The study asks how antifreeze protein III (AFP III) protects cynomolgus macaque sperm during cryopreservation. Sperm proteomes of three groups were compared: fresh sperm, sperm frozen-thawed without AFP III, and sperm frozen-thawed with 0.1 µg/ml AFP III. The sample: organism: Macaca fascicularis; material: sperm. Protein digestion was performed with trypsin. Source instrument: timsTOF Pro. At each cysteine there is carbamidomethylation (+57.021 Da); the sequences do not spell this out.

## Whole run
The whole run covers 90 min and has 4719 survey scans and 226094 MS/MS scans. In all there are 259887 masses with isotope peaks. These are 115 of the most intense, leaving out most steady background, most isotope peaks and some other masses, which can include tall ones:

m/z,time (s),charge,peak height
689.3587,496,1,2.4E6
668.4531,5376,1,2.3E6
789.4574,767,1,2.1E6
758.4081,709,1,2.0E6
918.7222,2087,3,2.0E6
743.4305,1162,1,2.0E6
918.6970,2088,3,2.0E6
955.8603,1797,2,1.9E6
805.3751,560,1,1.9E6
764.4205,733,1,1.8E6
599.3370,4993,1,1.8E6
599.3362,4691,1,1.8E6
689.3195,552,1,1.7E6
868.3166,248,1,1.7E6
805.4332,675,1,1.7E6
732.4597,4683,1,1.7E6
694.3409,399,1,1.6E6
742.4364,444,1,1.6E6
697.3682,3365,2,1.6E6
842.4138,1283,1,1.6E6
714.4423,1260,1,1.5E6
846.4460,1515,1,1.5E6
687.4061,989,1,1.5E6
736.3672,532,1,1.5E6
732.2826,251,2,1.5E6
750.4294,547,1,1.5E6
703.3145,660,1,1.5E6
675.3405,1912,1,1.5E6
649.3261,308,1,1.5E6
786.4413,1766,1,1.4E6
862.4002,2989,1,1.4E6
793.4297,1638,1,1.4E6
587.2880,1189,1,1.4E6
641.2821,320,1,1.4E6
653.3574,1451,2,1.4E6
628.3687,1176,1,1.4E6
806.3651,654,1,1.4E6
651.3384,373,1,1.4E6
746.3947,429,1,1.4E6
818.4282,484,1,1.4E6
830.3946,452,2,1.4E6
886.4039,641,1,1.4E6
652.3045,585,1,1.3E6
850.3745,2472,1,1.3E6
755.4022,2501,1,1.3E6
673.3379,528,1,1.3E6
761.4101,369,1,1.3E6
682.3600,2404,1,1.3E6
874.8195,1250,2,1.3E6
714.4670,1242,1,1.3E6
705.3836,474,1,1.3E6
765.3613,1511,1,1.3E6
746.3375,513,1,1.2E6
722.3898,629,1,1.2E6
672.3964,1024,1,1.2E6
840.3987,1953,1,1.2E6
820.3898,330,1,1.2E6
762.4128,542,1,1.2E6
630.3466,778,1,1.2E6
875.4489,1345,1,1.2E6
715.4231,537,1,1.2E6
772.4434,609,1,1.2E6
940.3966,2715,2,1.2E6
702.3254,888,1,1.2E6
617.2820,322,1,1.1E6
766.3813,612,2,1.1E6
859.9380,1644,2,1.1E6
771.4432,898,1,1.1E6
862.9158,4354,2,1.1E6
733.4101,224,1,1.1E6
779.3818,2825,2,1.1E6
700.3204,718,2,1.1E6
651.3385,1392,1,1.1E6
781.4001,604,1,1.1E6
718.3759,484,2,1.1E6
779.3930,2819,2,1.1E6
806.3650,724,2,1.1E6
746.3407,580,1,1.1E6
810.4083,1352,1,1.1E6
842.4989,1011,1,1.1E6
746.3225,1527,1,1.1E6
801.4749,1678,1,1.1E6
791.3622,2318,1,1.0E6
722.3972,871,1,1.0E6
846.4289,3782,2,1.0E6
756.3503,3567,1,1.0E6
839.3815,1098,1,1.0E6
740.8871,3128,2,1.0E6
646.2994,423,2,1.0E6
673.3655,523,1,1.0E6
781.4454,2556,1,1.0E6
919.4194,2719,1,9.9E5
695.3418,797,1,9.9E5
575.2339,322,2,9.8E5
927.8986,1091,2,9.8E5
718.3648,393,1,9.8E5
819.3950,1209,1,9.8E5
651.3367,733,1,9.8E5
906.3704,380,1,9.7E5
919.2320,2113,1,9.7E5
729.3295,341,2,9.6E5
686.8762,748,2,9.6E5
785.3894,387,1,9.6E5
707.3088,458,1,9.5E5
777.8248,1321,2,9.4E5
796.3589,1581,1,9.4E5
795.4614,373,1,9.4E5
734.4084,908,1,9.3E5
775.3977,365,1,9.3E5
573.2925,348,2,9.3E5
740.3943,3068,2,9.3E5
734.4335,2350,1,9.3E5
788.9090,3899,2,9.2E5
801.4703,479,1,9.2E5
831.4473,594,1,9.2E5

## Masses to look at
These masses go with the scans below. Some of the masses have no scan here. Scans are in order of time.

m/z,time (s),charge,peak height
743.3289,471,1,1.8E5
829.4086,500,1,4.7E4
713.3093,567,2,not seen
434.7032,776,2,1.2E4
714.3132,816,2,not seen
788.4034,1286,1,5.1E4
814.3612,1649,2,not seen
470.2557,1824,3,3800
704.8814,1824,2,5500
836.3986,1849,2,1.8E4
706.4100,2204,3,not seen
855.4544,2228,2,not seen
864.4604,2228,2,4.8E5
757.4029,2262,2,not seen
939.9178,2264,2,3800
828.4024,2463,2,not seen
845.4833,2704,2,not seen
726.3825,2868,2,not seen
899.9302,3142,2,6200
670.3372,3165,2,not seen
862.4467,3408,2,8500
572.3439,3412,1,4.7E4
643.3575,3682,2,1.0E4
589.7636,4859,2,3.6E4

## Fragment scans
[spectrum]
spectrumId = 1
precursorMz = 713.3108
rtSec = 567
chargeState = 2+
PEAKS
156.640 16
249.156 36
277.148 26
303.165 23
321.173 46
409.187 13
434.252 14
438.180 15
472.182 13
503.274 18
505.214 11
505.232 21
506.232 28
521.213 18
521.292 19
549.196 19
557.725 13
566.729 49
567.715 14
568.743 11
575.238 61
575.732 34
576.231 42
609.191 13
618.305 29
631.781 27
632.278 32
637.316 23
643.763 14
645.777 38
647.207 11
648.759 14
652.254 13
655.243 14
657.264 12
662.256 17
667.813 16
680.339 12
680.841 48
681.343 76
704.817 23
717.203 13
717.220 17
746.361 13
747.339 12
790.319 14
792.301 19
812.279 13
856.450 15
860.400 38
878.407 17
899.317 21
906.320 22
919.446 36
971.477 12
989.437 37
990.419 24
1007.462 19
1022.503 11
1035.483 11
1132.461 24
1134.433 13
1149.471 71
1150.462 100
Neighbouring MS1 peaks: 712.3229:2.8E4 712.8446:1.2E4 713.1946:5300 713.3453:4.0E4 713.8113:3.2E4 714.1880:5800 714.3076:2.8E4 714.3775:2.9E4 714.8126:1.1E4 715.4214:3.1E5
Assignment: unknown

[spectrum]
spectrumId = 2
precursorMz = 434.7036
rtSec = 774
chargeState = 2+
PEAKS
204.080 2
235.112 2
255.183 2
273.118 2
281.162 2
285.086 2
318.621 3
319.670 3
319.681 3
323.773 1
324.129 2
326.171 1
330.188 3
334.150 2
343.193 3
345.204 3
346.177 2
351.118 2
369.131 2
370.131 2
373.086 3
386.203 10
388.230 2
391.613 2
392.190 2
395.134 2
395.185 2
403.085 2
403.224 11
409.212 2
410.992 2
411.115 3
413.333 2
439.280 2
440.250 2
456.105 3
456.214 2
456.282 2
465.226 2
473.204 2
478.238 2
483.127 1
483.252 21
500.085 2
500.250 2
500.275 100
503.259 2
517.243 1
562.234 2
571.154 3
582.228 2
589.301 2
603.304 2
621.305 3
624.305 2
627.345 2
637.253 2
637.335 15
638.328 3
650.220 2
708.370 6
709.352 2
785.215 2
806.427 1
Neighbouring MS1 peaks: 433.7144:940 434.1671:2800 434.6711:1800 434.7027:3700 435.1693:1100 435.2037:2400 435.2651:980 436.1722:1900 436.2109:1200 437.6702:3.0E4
Assignment: CAHPLDR
Match confidence: 95%
Peaks accounted for:
- 403.224: y3+
- 500.275: y4+
- 637.335: y5+
- 708.370: y6+
- 369.131: b3+
- 273.118: y2-NH3+
- 386.203: y3-NH3+
- 483.252: y4-NH3+
- 346.177: y6-NH3++
- 351.118: b3-H2O+
- 204.080: a2+

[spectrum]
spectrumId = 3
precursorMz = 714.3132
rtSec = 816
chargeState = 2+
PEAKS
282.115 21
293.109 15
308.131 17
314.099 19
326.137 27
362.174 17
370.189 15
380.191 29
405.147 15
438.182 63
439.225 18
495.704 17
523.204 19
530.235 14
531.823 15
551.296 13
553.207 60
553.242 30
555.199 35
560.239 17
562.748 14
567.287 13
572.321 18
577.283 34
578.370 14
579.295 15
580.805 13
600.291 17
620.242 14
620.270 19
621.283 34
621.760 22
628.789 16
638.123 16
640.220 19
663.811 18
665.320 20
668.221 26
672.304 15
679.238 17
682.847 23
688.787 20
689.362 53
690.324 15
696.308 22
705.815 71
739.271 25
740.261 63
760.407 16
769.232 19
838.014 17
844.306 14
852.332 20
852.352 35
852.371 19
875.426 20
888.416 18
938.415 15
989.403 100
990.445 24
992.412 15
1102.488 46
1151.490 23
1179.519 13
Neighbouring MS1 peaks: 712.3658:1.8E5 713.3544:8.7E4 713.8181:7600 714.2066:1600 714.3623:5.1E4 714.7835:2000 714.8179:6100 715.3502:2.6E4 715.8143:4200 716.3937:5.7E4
Assignment: STHLHLADDCMK
Match confidence: 99%
Peaks accounted for:
- 438.182: y3+
- 553.207: y4+
- 668.221: y5+
- 739.271: y6+
- 852.352: y7+
- 989.403: y8+
- 1102.488: y9+
- 620.270: y10++
- 326.137: b3+
- 439.225: b4+
- 689.362: b6+
- 760.407: b7+
- 875.426: b8+
- 990.445: b9+
- 308.131: b3-H2O+
- 705.815: p-NH3++

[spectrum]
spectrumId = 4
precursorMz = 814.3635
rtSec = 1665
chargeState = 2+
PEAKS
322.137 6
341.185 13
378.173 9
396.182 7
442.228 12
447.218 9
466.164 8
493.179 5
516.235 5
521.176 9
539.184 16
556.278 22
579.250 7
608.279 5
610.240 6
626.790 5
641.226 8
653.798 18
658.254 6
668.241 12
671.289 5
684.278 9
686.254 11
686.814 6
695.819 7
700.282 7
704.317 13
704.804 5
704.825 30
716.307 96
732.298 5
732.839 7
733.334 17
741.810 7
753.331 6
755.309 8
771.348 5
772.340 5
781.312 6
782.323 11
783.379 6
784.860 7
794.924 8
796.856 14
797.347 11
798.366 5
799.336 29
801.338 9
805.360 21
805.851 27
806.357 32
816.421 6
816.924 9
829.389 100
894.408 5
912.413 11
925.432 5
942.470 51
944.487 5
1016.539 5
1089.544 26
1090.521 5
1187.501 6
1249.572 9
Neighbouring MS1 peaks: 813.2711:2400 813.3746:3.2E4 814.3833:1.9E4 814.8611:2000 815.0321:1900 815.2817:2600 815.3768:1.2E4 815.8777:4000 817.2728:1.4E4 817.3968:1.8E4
Assignment: YGTGCFLLCNTGHK
Match confidence: 99%
Peaks accounted for:
- 341.185: y3+
- 556.278: y5+
- 716.307: y6+
- 829.389: y7+
- 942.470: y8+
- 1089.544: y9+
- 1249.572: y10+
- 653.798: y11++
- 704.317: y12++
- 732.839: y13++
- 322.137: b3+
- 539.184: b5+
- 686.254: b6+
- 799.336: b7+
- 912.413: b8+
- 695.819: y12-NH3++
- 521.176: b5-H2O+
- 668.241: b6-H2O+
- 894.408: b8-H2O+
- 732.298: b13-H2O++
- 658.254: a6+
- 805.360: p-H2O++
- 805.851: p-NH3++
- 806.357: p-NH3++ M+1

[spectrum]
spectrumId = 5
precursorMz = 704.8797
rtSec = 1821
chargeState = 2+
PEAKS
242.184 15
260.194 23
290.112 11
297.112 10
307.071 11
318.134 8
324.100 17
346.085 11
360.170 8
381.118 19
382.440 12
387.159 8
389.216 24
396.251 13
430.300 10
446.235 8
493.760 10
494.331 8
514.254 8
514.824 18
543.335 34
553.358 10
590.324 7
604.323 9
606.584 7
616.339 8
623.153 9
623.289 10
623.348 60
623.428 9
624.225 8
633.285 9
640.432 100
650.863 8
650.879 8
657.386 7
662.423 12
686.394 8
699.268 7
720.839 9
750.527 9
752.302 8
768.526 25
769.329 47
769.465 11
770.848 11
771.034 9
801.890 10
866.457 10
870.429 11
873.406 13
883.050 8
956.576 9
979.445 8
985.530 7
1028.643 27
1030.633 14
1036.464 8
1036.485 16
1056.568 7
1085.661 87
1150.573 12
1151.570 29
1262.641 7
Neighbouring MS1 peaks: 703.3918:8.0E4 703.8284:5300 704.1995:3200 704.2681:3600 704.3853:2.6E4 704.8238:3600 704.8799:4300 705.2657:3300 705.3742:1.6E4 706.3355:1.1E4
Assignment: YCGPYKPLGILK
Match confidence: 99%
Peaks accounted for:
- 260.194: y2+
- 430.300: y4+
- 640.432: y6+
- 768.526: y7+
- 1028.643: y9+
- 514.824: y9++
- 1085.661: y10+
- 543.335: y10++
- 623.348: y11++
- 324.100: b2+
- 381.118: b3+
- 769.329: b6+
- 1036.485: b9+
- 1262.641: b11+
- 242.184: y2-H2O+
- 752.302: b6-NH3+
- 389.216: internal PYK
- 446.235: internal GPYK
- 494.331: internal PLGIL

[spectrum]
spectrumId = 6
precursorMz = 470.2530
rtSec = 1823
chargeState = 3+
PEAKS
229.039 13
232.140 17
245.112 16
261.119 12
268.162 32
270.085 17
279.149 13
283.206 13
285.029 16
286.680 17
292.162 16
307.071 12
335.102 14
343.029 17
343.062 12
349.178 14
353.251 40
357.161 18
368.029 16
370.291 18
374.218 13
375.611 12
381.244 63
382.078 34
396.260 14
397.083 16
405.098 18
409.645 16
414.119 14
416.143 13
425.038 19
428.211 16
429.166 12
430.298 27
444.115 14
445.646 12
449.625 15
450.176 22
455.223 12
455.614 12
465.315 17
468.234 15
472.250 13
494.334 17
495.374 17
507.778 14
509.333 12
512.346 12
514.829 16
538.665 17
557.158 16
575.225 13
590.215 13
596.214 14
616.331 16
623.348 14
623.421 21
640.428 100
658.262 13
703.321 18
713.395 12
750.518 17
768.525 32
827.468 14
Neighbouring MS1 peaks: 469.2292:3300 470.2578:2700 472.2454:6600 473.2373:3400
Same neutral mass as scan 5, in a different charge state and at about the same time. The peaks in common include scan 5's y4+, y6+, y7+, y9++ and y11++.
Assignment: YCGPYKPLGILK
Match confidence: 90%
Peaks accounted for:
- 430.298: y4+
- 640.428: y6+
- 768.525: y7+
- 514.829: y9++
- 623.348: y11++

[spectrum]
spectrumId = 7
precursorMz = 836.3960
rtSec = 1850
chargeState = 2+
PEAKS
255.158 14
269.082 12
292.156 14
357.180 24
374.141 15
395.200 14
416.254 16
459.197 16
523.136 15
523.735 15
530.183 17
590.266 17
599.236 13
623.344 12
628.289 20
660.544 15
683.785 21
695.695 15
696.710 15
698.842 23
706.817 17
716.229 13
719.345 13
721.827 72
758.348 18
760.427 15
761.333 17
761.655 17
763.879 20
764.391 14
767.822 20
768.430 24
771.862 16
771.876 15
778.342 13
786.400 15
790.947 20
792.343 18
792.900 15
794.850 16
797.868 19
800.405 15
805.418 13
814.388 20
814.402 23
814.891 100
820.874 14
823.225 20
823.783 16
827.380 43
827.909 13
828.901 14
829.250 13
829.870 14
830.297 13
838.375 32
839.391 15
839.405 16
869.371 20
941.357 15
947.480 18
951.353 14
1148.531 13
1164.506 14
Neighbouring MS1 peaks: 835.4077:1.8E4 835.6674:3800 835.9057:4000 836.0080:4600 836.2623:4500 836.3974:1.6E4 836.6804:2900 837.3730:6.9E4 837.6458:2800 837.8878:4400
Assignment: TKPADDEM(+15.99)LFIYGR
Match confidence: 90%
Peaks accounted for:
- 395.200: y3+
- 768.430: y6+
- 721.827: y12++
- 628.289: b6+
- 1164.506: b10+

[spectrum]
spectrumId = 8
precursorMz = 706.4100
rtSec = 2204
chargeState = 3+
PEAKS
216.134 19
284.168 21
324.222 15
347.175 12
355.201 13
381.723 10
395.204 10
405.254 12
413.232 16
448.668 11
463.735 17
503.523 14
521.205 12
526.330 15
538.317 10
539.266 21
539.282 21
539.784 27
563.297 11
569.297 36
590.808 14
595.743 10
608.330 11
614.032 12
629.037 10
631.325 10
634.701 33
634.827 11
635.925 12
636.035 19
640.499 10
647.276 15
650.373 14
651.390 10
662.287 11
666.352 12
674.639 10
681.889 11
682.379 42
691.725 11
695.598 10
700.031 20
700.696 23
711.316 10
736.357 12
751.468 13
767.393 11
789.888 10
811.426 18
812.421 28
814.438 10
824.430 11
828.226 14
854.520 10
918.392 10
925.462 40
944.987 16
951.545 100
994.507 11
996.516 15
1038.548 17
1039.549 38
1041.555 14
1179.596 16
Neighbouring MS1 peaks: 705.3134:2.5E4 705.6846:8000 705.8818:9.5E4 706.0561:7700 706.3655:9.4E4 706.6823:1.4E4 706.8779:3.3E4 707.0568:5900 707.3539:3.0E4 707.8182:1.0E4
Assignment: SKPTTLKPIILNEIVDAHK
Match confidence: 90%
Peaks accounted for:
- 284.168: y2+
- 355.201: y3+
- 569.297: y5+
- 682.379: y6+
- 811.426: y7+
- 925.462: y8+
- 1038.548: y9+
- 951.545: y17++
- 634.701: y17+++
- 216.134: b2+
- 324.222: internal PII
- 413.232: internal PTTL

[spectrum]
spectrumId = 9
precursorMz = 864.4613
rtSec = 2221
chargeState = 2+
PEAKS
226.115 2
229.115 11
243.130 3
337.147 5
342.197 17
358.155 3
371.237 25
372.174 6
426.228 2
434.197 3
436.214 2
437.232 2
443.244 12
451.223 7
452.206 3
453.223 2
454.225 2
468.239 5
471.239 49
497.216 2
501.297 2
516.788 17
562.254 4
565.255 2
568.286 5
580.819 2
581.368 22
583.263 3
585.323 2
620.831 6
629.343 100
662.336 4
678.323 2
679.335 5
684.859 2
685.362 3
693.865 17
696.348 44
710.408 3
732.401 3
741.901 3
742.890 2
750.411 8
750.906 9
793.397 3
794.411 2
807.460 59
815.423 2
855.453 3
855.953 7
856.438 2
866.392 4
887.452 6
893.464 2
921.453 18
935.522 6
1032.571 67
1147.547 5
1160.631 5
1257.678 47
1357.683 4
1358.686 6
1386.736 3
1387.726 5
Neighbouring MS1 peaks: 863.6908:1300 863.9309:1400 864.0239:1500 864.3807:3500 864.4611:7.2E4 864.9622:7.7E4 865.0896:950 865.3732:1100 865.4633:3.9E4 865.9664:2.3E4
Assignment: VEIEPQPQPEPIPVR
Match confidence: 99%
Peaks accounted for:
- 371.237: y3+
- 581.368: y5+
- 710.408: y6+
- 807.460: y7+
- 935.522: y8+
- 1032.571: y9+
- 516.788: y9++
- 1160.631: y10+
- 580.819: y10++
- 1257.678: y11+
- 629.343: y11++
- 1386.736: y12+
- 693.865: y12++
- 750.411: y13++
- 229.115: b2+
- 342.197: b3+
- 471.239: b4+
- 568.286: b5+
- 696.348: b6+
- 793.397: b7+
- 921.453: b8+
- 1147.547: b10+
- 1357.683: b12+
- 620.831: y11-NH3++
- 684.859: y12-H2O++
- 741.901: y13-NH3++
- 453.223: b4-H2O+
- 443.244: a4+
- 893.464: a8+
- 855.453: p-H2O++
- 855.953: p-NH3++
- 226.115: internal PQ
- 243.130: internal EI
- 372.174: internal EIE
- 437.232: internal PEPI
- 451.223: internal PQPQ
- 452.206: internal EPQP
- 468.239: internal IEPQ
- 685.362: y12-H2O++ M+1
- 750.906: y13++ M+1
- 1358.686: b12+ M+1

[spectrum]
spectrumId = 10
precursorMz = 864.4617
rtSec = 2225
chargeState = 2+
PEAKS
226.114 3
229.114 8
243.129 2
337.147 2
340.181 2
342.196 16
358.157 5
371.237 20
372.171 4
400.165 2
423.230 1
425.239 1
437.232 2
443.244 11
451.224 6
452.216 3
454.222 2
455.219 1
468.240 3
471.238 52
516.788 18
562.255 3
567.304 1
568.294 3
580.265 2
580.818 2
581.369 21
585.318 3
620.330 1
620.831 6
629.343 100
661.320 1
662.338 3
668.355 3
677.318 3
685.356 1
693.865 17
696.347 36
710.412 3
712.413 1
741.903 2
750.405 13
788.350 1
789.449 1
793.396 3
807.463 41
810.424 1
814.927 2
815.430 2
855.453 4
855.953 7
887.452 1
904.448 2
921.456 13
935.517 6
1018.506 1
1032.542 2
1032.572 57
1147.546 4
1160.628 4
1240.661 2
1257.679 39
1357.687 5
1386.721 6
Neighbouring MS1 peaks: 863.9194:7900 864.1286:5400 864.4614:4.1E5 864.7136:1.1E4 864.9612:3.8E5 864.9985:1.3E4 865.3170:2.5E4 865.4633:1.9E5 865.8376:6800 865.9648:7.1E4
Same precursor as scan 9 and at about the same time. Recurring here: that scan's y9++, y10+, y10++, y11+, y11++, y12+, y12++ and y13++.
Assignment: VEIEPQPQPEPIPVR
Match confidence: 99%
Peaks accounted for:
- 371.237: y3+
- 581.369: y5+
- 710.412: y6+
- 807.463: y7+
- 935.517: y8+
- 1032.572: y9+
- 516.788: y9++
- 1160.628: y10+
- 580.818: y10++
- 1257.679: y11+
- 629.343: y11++
- 1386.721: y12+
- 693.865: y12++
- 750.405: y13++
- 814.927: y14++
- 229.114: b2+
- 342.196: b3+
- 471.238: b4+
- 568.294: b5+
- 696.347: b6+
- 793.396: b7+
- 921.456: b8+
- 1018.506: b9+
- 1147.546: b10+
- 1357.687: b12+
- 789.449: y7-H2O+
- 1240.661: y11-NH3+
- 620.831: y11-NH3++
- 685.356: y12-NH3++
- 443.244: a4+
- 668.355: a6+
- 855.453: p-H2O++
- 855.953: p-NH3++
- 226.114: internal PQ
- 243.129: internal EI
- 340.181: internal IEP
- 372.171: internal EIE
- 437.232: internal PEPI
- 451.224: internal PQPQ
- 468.240: internal IEPQ
- 662.338: internal PQPEPI
- 677.318: internal PQPQPE
- 815.430: y14++ M+1

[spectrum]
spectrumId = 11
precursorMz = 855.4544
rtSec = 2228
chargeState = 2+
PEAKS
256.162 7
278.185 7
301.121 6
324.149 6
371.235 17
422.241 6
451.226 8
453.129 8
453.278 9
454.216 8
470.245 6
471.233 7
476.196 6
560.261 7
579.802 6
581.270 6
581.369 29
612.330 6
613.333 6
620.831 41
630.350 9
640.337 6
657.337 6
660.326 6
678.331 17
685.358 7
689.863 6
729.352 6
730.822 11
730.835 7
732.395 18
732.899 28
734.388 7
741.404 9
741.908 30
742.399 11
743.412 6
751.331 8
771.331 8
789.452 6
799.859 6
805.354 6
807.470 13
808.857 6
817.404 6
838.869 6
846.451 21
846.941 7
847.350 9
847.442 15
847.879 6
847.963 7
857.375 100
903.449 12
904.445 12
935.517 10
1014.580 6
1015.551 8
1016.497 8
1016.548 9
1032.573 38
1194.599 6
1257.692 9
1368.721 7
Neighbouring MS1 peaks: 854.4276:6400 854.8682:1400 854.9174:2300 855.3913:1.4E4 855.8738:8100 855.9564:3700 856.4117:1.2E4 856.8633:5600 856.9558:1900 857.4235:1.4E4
Relative to scan 9, the neutral mass is about 18.01 Da lighter. Shared peaks include scan 9's y3+, y5+, y7+, y8+, y9+ and y11+. Shifted by that mass, divided by the ion's charge: that scan's b6+ to 678.331, b8+ to 903.449, y12+ to 1368.721, y13++ to 741.404.
Assignment: VEIE(-18.01)PQPQPEPIPVR
Match confidence: 75%
Lower-ranked matches: VE(-18.01)IEPQPQPEPIPVR [10%]; anything else [15%]
These differ only in where the modification sits.
Peaks accounted for (top candidate):
- 371.235: y3+
- 581.369: y5+
- 807.470: y7+
- 935.517: y8+
- 1032.573: y9+
- 1257.692: y11+
- 1368.721: y12+
- 741.404: y13++
- 678.331: b6+
- 903.449: b8+
- 789.452: y7-H2O+
- 1014.580: y9-H2O+
- 1015.551: y9-NH3+
- 620.831: y11-NH3++
- 732.395: y13-H2O++
- 732.899: y13-NH3++
- 660.326: b6-H2O+
- 846.451: p-H2O++
- 846.941: p-NH3++
- 451.226: internal PQPQ
- 904.445: b8+ M+1
- 1016.548: y9-NH3+ M+1

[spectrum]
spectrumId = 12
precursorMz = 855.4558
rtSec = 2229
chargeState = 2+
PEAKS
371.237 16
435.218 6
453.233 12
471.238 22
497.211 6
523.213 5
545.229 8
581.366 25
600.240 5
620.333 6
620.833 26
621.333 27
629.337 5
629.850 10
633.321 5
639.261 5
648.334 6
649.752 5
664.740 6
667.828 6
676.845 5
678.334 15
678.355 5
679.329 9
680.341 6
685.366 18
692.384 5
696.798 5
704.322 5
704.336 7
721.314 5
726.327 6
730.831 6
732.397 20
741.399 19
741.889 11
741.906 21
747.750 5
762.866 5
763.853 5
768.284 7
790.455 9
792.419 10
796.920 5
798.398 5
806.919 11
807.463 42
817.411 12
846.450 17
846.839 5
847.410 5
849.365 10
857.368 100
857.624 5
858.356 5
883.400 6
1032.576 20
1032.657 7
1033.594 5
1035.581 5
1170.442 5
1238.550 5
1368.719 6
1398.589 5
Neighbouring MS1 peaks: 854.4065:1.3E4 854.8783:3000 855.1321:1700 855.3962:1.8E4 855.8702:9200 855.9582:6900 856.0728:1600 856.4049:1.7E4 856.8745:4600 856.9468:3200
Against scan 9, the neutral mass is about 18.01 Da lighter. Shared peaks include scan 9's y3+, y5+, y7+, y9+ and y11++. Shifted by that mass, divided by the ion's charge: scan 9's b4+ to 453.233, y12+ to 1368.719, y13++ to 741.399.
Assignment: VEIE(-18.01)PQPQPEPIPVR
Match confidence: 70%
Lower-ranked matches: VE(-18.01)IEPQPQPEPIPVR [10%]; anything else [20%]
These differ only in where the modification sits.
Peaks accounted for (top candidate):
- 371.237: y3+
- 581.366: y5+
- 807.463: y7+
- 1032.576: y9+
- 629.337: y11++
- 1368.719: y12+
- 741.399: y13++
- 453.233: b4+
- 678.355: b6+
- 790.455: y7-NH3+
- 620.333: y11-H2O++
- 620.833: y11-NH3++
- 732.397: y13-H2O++
- 796.920: y14-H2O++
- 435.218: b4-H2O+
- 846.450: p-H2O++
- 621.333: y11-NH3++ M+1
- 741.906: y13++ M+1

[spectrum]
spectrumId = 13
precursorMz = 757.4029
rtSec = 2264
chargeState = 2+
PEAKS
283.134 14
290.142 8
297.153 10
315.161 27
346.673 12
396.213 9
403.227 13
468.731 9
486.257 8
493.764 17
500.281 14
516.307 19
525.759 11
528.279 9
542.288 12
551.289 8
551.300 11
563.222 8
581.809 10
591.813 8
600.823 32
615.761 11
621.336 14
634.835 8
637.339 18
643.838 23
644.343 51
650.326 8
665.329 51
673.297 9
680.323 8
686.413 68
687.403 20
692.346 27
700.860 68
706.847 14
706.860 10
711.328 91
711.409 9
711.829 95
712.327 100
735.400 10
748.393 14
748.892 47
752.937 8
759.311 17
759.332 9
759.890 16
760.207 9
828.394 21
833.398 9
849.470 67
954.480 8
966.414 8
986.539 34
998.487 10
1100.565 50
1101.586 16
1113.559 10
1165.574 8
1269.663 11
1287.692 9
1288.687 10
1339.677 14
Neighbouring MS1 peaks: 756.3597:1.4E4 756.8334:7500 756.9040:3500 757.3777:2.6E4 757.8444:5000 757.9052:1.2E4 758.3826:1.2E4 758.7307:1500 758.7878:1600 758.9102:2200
Assignment: INSVNHYGLLIDR
Match confidence: 99%
Peaks accounted for:
- 290.142: y2+
- 403.227: y3+
- 516.307: y4+
- 686.413: y6+
- 849.470: y7+
- 986.539: y8+
- 493.764: y8++
- 1100.565: y9+
- 643.838: y11++
- 700.860: y12++
- 315.161: b3+
- 528.279: b5+
- 665.329: b6+
- 828.394: b7+
- 998.487: b9+
- 1339.677: b12+
- 591.813: y10-NH3++
- 1269.663: y11-NH3+
- 634.835: y11-H2O++
- 692.346: y12-NH3++
- 297.153: b3-H2O+
- 396.213: b4-H2O+
- 748.393: p-H2O++
- 748.892: p-NH3++

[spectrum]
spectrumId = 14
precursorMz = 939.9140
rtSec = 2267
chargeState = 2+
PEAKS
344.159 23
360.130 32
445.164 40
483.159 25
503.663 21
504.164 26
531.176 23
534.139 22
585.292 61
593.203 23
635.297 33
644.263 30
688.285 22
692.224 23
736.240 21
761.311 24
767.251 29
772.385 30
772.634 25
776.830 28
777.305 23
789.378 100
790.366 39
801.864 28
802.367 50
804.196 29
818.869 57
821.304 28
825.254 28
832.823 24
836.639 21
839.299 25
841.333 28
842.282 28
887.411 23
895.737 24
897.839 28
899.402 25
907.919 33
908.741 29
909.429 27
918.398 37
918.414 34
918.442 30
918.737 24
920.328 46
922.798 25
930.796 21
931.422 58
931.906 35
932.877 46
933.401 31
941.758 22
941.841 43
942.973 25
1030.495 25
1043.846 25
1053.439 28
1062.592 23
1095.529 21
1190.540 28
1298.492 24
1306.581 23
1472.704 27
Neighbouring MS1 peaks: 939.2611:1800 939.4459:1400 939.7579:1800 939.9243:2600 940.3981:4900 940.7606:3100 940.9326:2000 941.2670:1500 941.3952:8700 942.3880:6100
Assignment: NYEGM(+15.99)IDNYKSQVMK(+43.01)
Match confidence: 30%
Lower-ranked matches: anything else [70%]
Peaks accounted for:
- 1472.704: y12+
- 593.203: b5-H2O+
- 821.304: b7-H2O+
- 907.919: p-CH4SO++
- 931.422: p-NH3++

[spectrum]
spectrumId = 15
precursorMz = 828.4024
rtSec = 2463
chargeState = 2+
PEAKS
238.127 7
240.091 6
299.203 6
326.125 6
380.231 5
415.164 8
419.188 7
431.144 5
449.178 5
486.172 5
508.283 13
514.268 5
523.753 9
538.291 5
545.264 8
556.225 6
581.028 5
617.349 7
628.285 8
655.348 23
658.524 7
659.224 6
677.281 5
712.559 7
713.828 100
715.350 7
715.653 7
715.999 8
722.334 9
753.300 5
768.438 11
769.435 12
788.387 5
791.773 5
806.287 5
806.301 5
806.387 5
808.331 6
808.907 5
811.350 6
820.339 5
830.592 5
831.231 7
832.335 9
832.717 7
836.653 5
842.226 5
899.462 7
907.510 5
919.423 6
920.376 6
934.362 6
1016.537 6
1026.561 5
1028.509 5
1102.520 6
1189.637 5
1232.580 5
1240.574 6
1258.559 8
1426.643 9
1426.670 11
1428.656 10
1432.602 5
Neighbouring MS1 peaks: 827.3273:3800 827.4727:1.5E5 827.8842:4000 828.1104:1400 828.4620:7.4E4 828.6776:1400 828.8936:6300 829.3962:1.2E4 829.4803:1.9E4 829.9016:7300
Against scan 7, the neutral mass is about 15.99 Da lighter. Recurring here: scan 7's b6+ and y6+. Moved by the same mass, divided by the ion's charge: that scan's y12++ to 713.828.
Assignment: TKPADDEMLFIYGR
Match confidence: 90%
Peaks accounted for:
- 508.283: y4+
- 655.348: y5+
- 768.438: y6+
- 899.462: y7+
- 1028.509: y8+
- 1258.559: y10+
- 1426.643: y12+
- 713.828: y12++
- 628.285: b6+
- 299.203: a3+
- 659.224: internal PADDEM

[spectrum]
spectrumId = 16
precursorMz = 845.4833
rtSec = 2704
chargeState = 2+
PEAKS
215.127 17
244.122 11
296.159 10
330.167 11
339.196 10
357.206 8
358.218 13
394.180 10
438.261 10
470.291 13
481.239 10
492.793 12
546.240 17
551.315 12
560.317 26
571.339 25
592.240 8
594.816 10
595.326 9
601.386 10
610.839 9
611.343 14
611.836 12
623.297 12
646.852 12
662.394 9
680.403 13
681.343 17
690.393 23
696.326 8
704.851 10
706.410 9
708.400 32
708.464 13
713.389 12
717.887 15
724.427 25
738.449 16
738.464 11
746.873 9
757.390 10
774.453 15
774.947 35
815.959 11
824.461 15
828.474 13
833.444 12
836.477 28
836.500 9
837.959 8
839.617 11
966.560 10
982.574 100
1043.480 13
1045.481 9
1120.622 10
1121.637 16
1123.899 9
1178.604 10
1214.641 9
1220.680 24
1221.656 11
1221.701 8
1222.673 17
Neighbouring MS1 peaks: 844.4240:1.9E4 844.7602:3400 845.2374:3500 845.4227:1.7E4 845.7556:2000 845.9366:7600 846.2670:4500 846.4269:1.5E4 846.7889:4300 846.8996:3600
Assignment: AATLITHPFHVITLR
Match confidence: 85%
Lower-ranked matches: anything else [15%]
Peaks accounted for:
- 601.386: y5+
- 738.464: y6+
- 982.574: y8+
- 560.317: y9++
- 1220.680: y10+
- 610.839: y10++
- 774.453: y13++
- 357.206: b4+
- 470.291: b5+
- 571.339: b6+
- 708.400: b7+
- 594.816: b11++
- 551.315: y9-H2O++
- 339.196: b4-H2O+
- 690.393: b7-H2O+
- 680.403: a7+
- 836.477: p-H2O++

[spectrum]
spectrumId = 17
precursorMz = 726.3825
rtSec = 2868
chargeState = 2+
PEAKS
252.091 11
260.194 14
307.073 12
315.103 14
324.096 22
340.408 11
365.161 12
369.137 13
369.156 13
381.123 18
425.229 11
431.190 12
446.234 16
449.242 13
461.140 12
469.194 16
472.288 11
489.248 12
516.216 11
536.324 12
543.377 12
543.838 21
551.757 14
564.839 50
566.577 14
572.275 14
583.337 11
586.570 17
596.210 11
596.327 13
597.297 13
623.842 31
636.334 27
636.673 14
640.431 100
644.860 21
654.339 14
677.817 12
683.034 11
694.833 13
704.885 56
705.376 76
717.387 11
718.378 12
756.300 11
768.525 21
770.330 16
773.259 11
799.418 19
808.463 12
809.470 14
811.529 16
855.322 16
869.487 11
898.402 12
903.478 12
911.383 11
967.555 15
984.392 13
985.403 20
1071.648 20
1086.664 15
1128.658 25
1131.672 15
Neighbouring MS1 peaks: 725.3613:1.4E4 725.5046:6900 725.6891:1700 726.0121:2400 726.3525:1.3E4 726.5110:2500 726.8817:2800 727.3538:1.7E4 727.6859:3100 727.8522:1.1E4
Relative to scan 5, this peptide measures about 43.01 Da heavier. Recurring here: scan 5's b2+, b3+, y2+ and y6+. Shifted by that mass, divided by the ion's charge: scan 5's y7+ to 811.529, y9+ to 1071.648, y9++ to 536.324, y10+ to 1128.658, y10++ to 564.839.
Assignment: YCGPYK(+43.01)PLGILK
Match confidence: 85%
Lower-ranked matches: anything else [15%]
Peaks accounted for:
- 260.194: y2+
- 543.377: y5+
- 640.431: y6+
- 811.529: y7+
- 1071.648: y9+
- 536.324: y9++
- 1128.658: y10+
- 564.839: y10++
- 644.860: y11++
- 324.096: b2+
- 381.123: b3+
- 636.334: y11-NH3++
- 717.387: p-H2O++

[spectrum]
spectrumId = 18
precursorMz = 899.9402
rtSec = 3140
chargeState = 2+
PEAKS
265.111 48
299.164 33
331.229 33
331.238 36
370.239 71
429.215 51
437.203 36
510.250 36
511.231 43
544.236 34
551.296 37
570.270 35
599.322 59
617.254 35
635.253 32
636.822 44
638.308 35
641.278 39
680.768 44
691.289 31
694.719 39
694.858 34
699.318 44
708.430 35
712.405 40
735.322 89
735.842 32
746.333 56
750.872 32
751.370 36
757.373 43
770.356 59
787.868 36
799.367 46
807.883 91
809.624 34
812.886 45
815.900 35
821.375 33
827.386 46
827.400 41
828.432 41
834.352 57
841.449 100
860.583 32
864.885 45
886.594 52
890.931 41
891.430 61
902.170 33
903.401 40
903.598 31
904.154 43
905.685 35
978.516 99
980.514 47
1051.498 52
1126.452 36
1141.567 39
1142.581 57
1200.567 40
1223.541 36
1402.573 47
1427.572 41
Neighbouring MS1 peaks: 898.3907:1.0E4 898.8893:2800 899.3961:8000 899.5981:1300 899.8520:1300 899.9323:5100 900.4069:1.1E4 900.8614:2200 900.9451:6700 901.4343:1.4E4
Assignment: ALNVEMYHEIMHALK
Match confidence: 99%
Peaks accounted for:
- 331.238: y3+
- 599.322: y5+
- 712.405: y6+
- 841.449: y7+
- 978.516: y8+
- 1141.567: y9+
- 636.822: y10++
- 750.872: y12++
- 807.883: y13++
- 299.164: b3+
- 821.375: b7+
- 544.236: b9++
- 1200.567: b10+
- 770.356: b13++
- 799.367: y13-NH3++
- 510.250: b5-NH3+
- 890.931: p-H2O++
- 891.430: p-NH3++
- 511.231: internal HEIM
- 751.370: y12++ M+1

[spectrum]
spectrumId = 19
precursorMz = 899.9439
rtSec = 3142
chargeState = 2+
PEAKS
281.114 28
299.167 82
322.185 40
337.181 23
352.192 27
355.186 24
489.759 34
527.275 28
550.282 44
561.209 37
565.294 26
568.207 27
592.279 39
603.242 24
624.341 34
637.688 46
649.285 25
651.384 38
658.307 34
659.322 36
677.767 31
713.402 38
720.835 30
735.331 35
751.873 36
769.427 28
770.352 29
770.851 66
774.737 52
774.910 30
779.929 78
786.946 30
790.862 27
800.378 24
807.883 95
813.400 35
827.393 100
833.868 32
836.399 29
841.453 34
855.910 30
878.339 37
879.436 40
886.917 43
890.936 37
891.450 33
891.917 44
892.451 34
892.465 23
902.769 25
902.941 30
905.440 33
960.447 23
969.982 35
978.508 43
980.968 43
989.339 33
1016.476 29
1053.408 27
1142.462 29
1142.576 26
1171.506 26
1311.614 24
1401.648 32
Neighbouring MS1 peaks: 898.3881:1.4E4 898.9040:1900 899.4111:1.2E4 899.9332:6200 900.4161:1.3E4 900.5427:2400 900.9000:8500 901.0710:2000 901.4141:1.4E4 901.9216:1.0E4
The same precursor as scan 18 and at about the same time. Shared peaks include that scan's b3+, b13++, y7+, y8+ and y13++.
Assignment: ALNVEMYHEIMHALK
Match confidence: 99%
Peaks accounted for:
- 841.453: y7+
- 978.508: y8+
- 489.759: y8++
- 1401.648: y11+
- 807.883: y13++
- 299.167: b3+
- 527.275: b5+
- 658.307: b6+
- 770.352: b13++
- 855.910: y14-NH3++
- 592.279: b10-NH3++
- 890.936: p-H2O++
- 322.185: internal HAL
- 561.209: internal EMYH

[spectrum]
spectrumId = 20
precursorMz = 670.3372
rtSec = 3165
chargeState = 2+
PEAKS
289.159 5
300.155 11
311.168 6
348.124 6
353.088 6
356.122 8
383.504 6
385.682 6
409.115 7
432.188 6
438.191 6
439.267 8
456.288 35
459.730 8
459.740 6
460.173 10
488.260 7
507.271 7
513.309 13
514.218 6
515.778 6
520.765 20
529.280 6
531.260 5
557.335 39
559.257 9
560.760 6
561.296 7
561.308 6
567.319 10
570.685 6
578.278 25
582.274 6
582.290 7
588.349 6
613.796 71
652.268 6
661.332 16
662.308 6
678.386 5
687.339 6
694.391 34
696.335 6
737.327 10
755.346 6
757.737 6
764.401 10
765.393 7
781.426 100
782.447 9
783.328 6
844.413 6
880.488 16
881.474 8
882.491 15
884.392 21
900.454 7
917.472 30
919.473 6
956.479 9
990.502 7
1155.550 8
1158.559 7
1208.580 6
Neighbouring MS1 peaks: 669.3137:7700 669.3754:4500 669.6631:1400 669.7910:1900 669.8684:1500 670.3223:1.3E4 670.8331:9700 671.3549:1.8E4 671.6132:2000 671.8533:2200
Assignment: IADCVSHTPALR
Match confidence: 99%
Peaks accounted for:
- 456.288: y4+
- 557.335: y5+
- 694.391: y6+
- 781.426: y7+
- 880.488: y8+
- 520.765: y9++
- 1155.550: y10+
- 578.278: y10++
- 613.796: y11++
- 300.155: b3+
- 559.257: b5+
- 783.328: b7+
- 884.392: b8+
- 439.267: y4-NH3+
- 764.401: y7-NH3+
- 1208.580: y11-H2O+
- 755.346: a7+
- 661.332: p-H2O++

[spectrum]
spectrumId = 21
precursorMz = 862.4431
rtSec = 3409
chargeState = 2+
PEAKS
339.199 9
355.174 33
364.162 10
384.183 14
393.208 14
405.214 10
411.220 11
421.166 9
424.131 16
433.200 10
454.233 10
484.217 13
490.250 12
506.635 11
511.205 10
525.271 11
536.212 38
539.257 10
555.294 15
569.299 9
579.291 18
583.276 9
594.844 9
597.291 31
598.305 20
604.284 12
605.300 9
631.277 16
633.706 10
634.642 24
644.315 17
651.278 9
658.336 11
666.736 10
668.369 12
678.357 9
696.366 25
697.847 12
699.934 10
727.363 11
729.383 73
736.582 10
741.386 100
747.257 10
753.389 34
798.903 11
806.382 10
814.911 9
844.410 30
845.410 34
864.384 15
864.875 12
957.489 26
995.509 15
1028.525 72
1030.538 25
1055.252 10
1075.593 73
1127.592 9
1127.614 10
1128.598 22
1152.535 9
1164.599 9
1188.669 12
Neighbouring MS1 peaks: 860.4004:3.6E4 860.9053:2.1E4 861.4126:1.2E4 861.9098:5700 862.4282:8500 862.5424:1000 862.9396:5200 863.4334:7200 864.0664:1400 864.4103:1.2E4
Assignment: EIPAWVALDPAAQNTK
Match confidence: 90%
Peaks accounted for:
- 490.250: y4+
- 729.383: y7+
- 844.410: y8+
- 957.489: y9+
- 1028.525: y10+
- 1127.592: y11+
- 741.386: y14++
- 411.220: b4+
- 597.291: b5+
- 696.366: b6+
- 995.509: b9+
- 555.294: y11-H2O++
- 393.208: b4-H2O+
- 579.291: b5-H2O+
- 678.357: b6-H2O+
- 569.299: a5+
- 668.369: a6+
- 355.174: internal PAW
- 583.276: internal PAAQNT

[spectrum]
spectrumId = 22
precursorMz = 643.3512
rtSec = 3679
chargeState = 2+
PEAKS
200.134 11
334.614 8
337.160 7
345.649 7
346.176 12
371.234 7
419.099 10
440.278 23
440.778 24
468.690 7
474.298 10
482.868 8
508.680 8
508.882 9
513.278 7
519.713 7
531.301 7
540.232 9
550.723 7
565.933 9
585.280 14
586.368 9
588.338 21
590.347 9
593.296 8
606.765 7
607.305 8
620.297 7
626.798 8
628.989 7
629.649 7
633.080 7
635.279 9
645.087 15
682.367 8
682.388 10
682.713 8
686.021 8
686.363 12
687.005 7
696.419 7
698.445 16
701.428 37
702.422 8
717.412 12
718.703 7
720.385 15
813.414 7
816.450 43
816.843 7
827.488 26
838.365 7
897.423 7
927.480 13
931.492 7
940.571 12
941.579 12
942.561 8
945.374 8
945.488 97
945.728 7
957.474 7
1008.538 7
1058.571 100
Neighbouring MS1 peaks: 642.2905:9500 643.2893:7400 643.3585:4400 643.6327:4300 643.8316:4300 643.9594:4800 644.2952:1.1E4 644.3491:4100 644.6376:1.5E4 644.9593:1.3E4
Assignment: NIIEDLNSVIR
Match confidence: 99%
Peaks accounted for:
- 474.298: y4+
- 588.338: y5+
- 701.428: y6+
- 816.450: y7+
- 945.488: y8+
- 1058.571: y9+
- 585.280: b5+
- 927.480: y8-H2O+
- 200.134: a2+
Probable second peptide in the scan: SSGILEILTPVR (2+, m/z 642.87): y3+ 371.234, y6+ 698.445, y7+ 827.488, y8+ 940.571

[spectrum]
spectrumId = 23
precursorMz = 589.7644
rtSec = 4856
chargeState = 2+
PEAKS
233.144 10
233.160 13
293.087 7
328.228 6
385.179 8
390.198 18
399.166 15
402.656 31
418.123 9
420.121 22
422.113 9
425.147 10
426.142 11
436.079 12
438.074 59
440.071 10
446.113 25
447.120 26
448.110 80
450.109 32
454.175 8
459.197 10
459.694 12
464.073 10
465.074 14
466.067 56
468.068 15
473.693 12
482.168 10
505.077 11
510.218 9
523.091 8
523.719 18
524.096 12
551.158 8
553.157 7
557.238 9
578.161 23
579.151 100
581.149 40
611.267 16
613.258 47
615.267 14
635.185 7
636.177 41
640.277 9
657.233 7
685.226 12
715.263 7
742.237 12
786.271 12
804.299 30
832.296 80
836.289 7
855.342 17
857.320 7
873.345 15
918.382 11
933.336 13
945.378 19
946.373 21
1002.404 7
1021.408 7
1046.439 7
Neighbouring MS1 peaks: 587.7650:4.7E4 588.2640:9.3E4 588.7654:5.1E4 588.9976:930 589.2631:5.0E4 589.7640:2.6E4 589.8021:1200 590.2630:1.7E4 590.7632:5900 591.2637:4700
Assignment: unassigned

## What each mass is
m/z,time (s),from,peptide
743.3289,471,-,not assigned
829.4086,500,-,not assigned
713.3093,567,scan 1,not assigned
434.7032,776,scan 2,CAHPLDR
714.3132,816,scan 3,STHLHLADDCMK
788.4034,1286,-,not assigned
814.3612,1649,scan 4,YGTGCFLLCNTGHK
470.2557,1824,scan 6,YCGPYKPLGILK
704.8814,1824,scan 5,YCGPYKPLGILK
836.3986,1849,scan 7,TKPADDEM(+15.99)LFIYGR
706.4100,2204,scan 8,SKPTTLKPIILNEIVDAHK
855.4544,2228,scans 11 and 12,VEIE(-18.01)PQPQPEPIPVR (site uncertain)
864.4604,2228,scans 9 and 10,VEIEPQPQPEPIPVR
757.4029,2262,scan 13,INSVNHYGLLIDR
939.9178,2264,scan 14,NYEGM(+15.99)IDNYKSQVMK(+43.01) (only a guess)
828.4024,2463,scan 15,TKPADDEMLFIYGR
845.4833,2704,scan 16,AATLITHPFHVITLR
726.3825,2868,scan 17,YCGPYK(+43.01)PLGILK
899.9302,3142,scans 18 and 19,ALNVEMYHEIMHALK
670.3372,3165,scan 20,IADCVSHTPALR
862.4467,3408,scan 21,EIPAWVALDPAAQNTK
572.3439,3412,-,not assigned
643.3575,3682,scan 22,NIIEDLNSVIR
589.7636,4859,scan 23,not assigned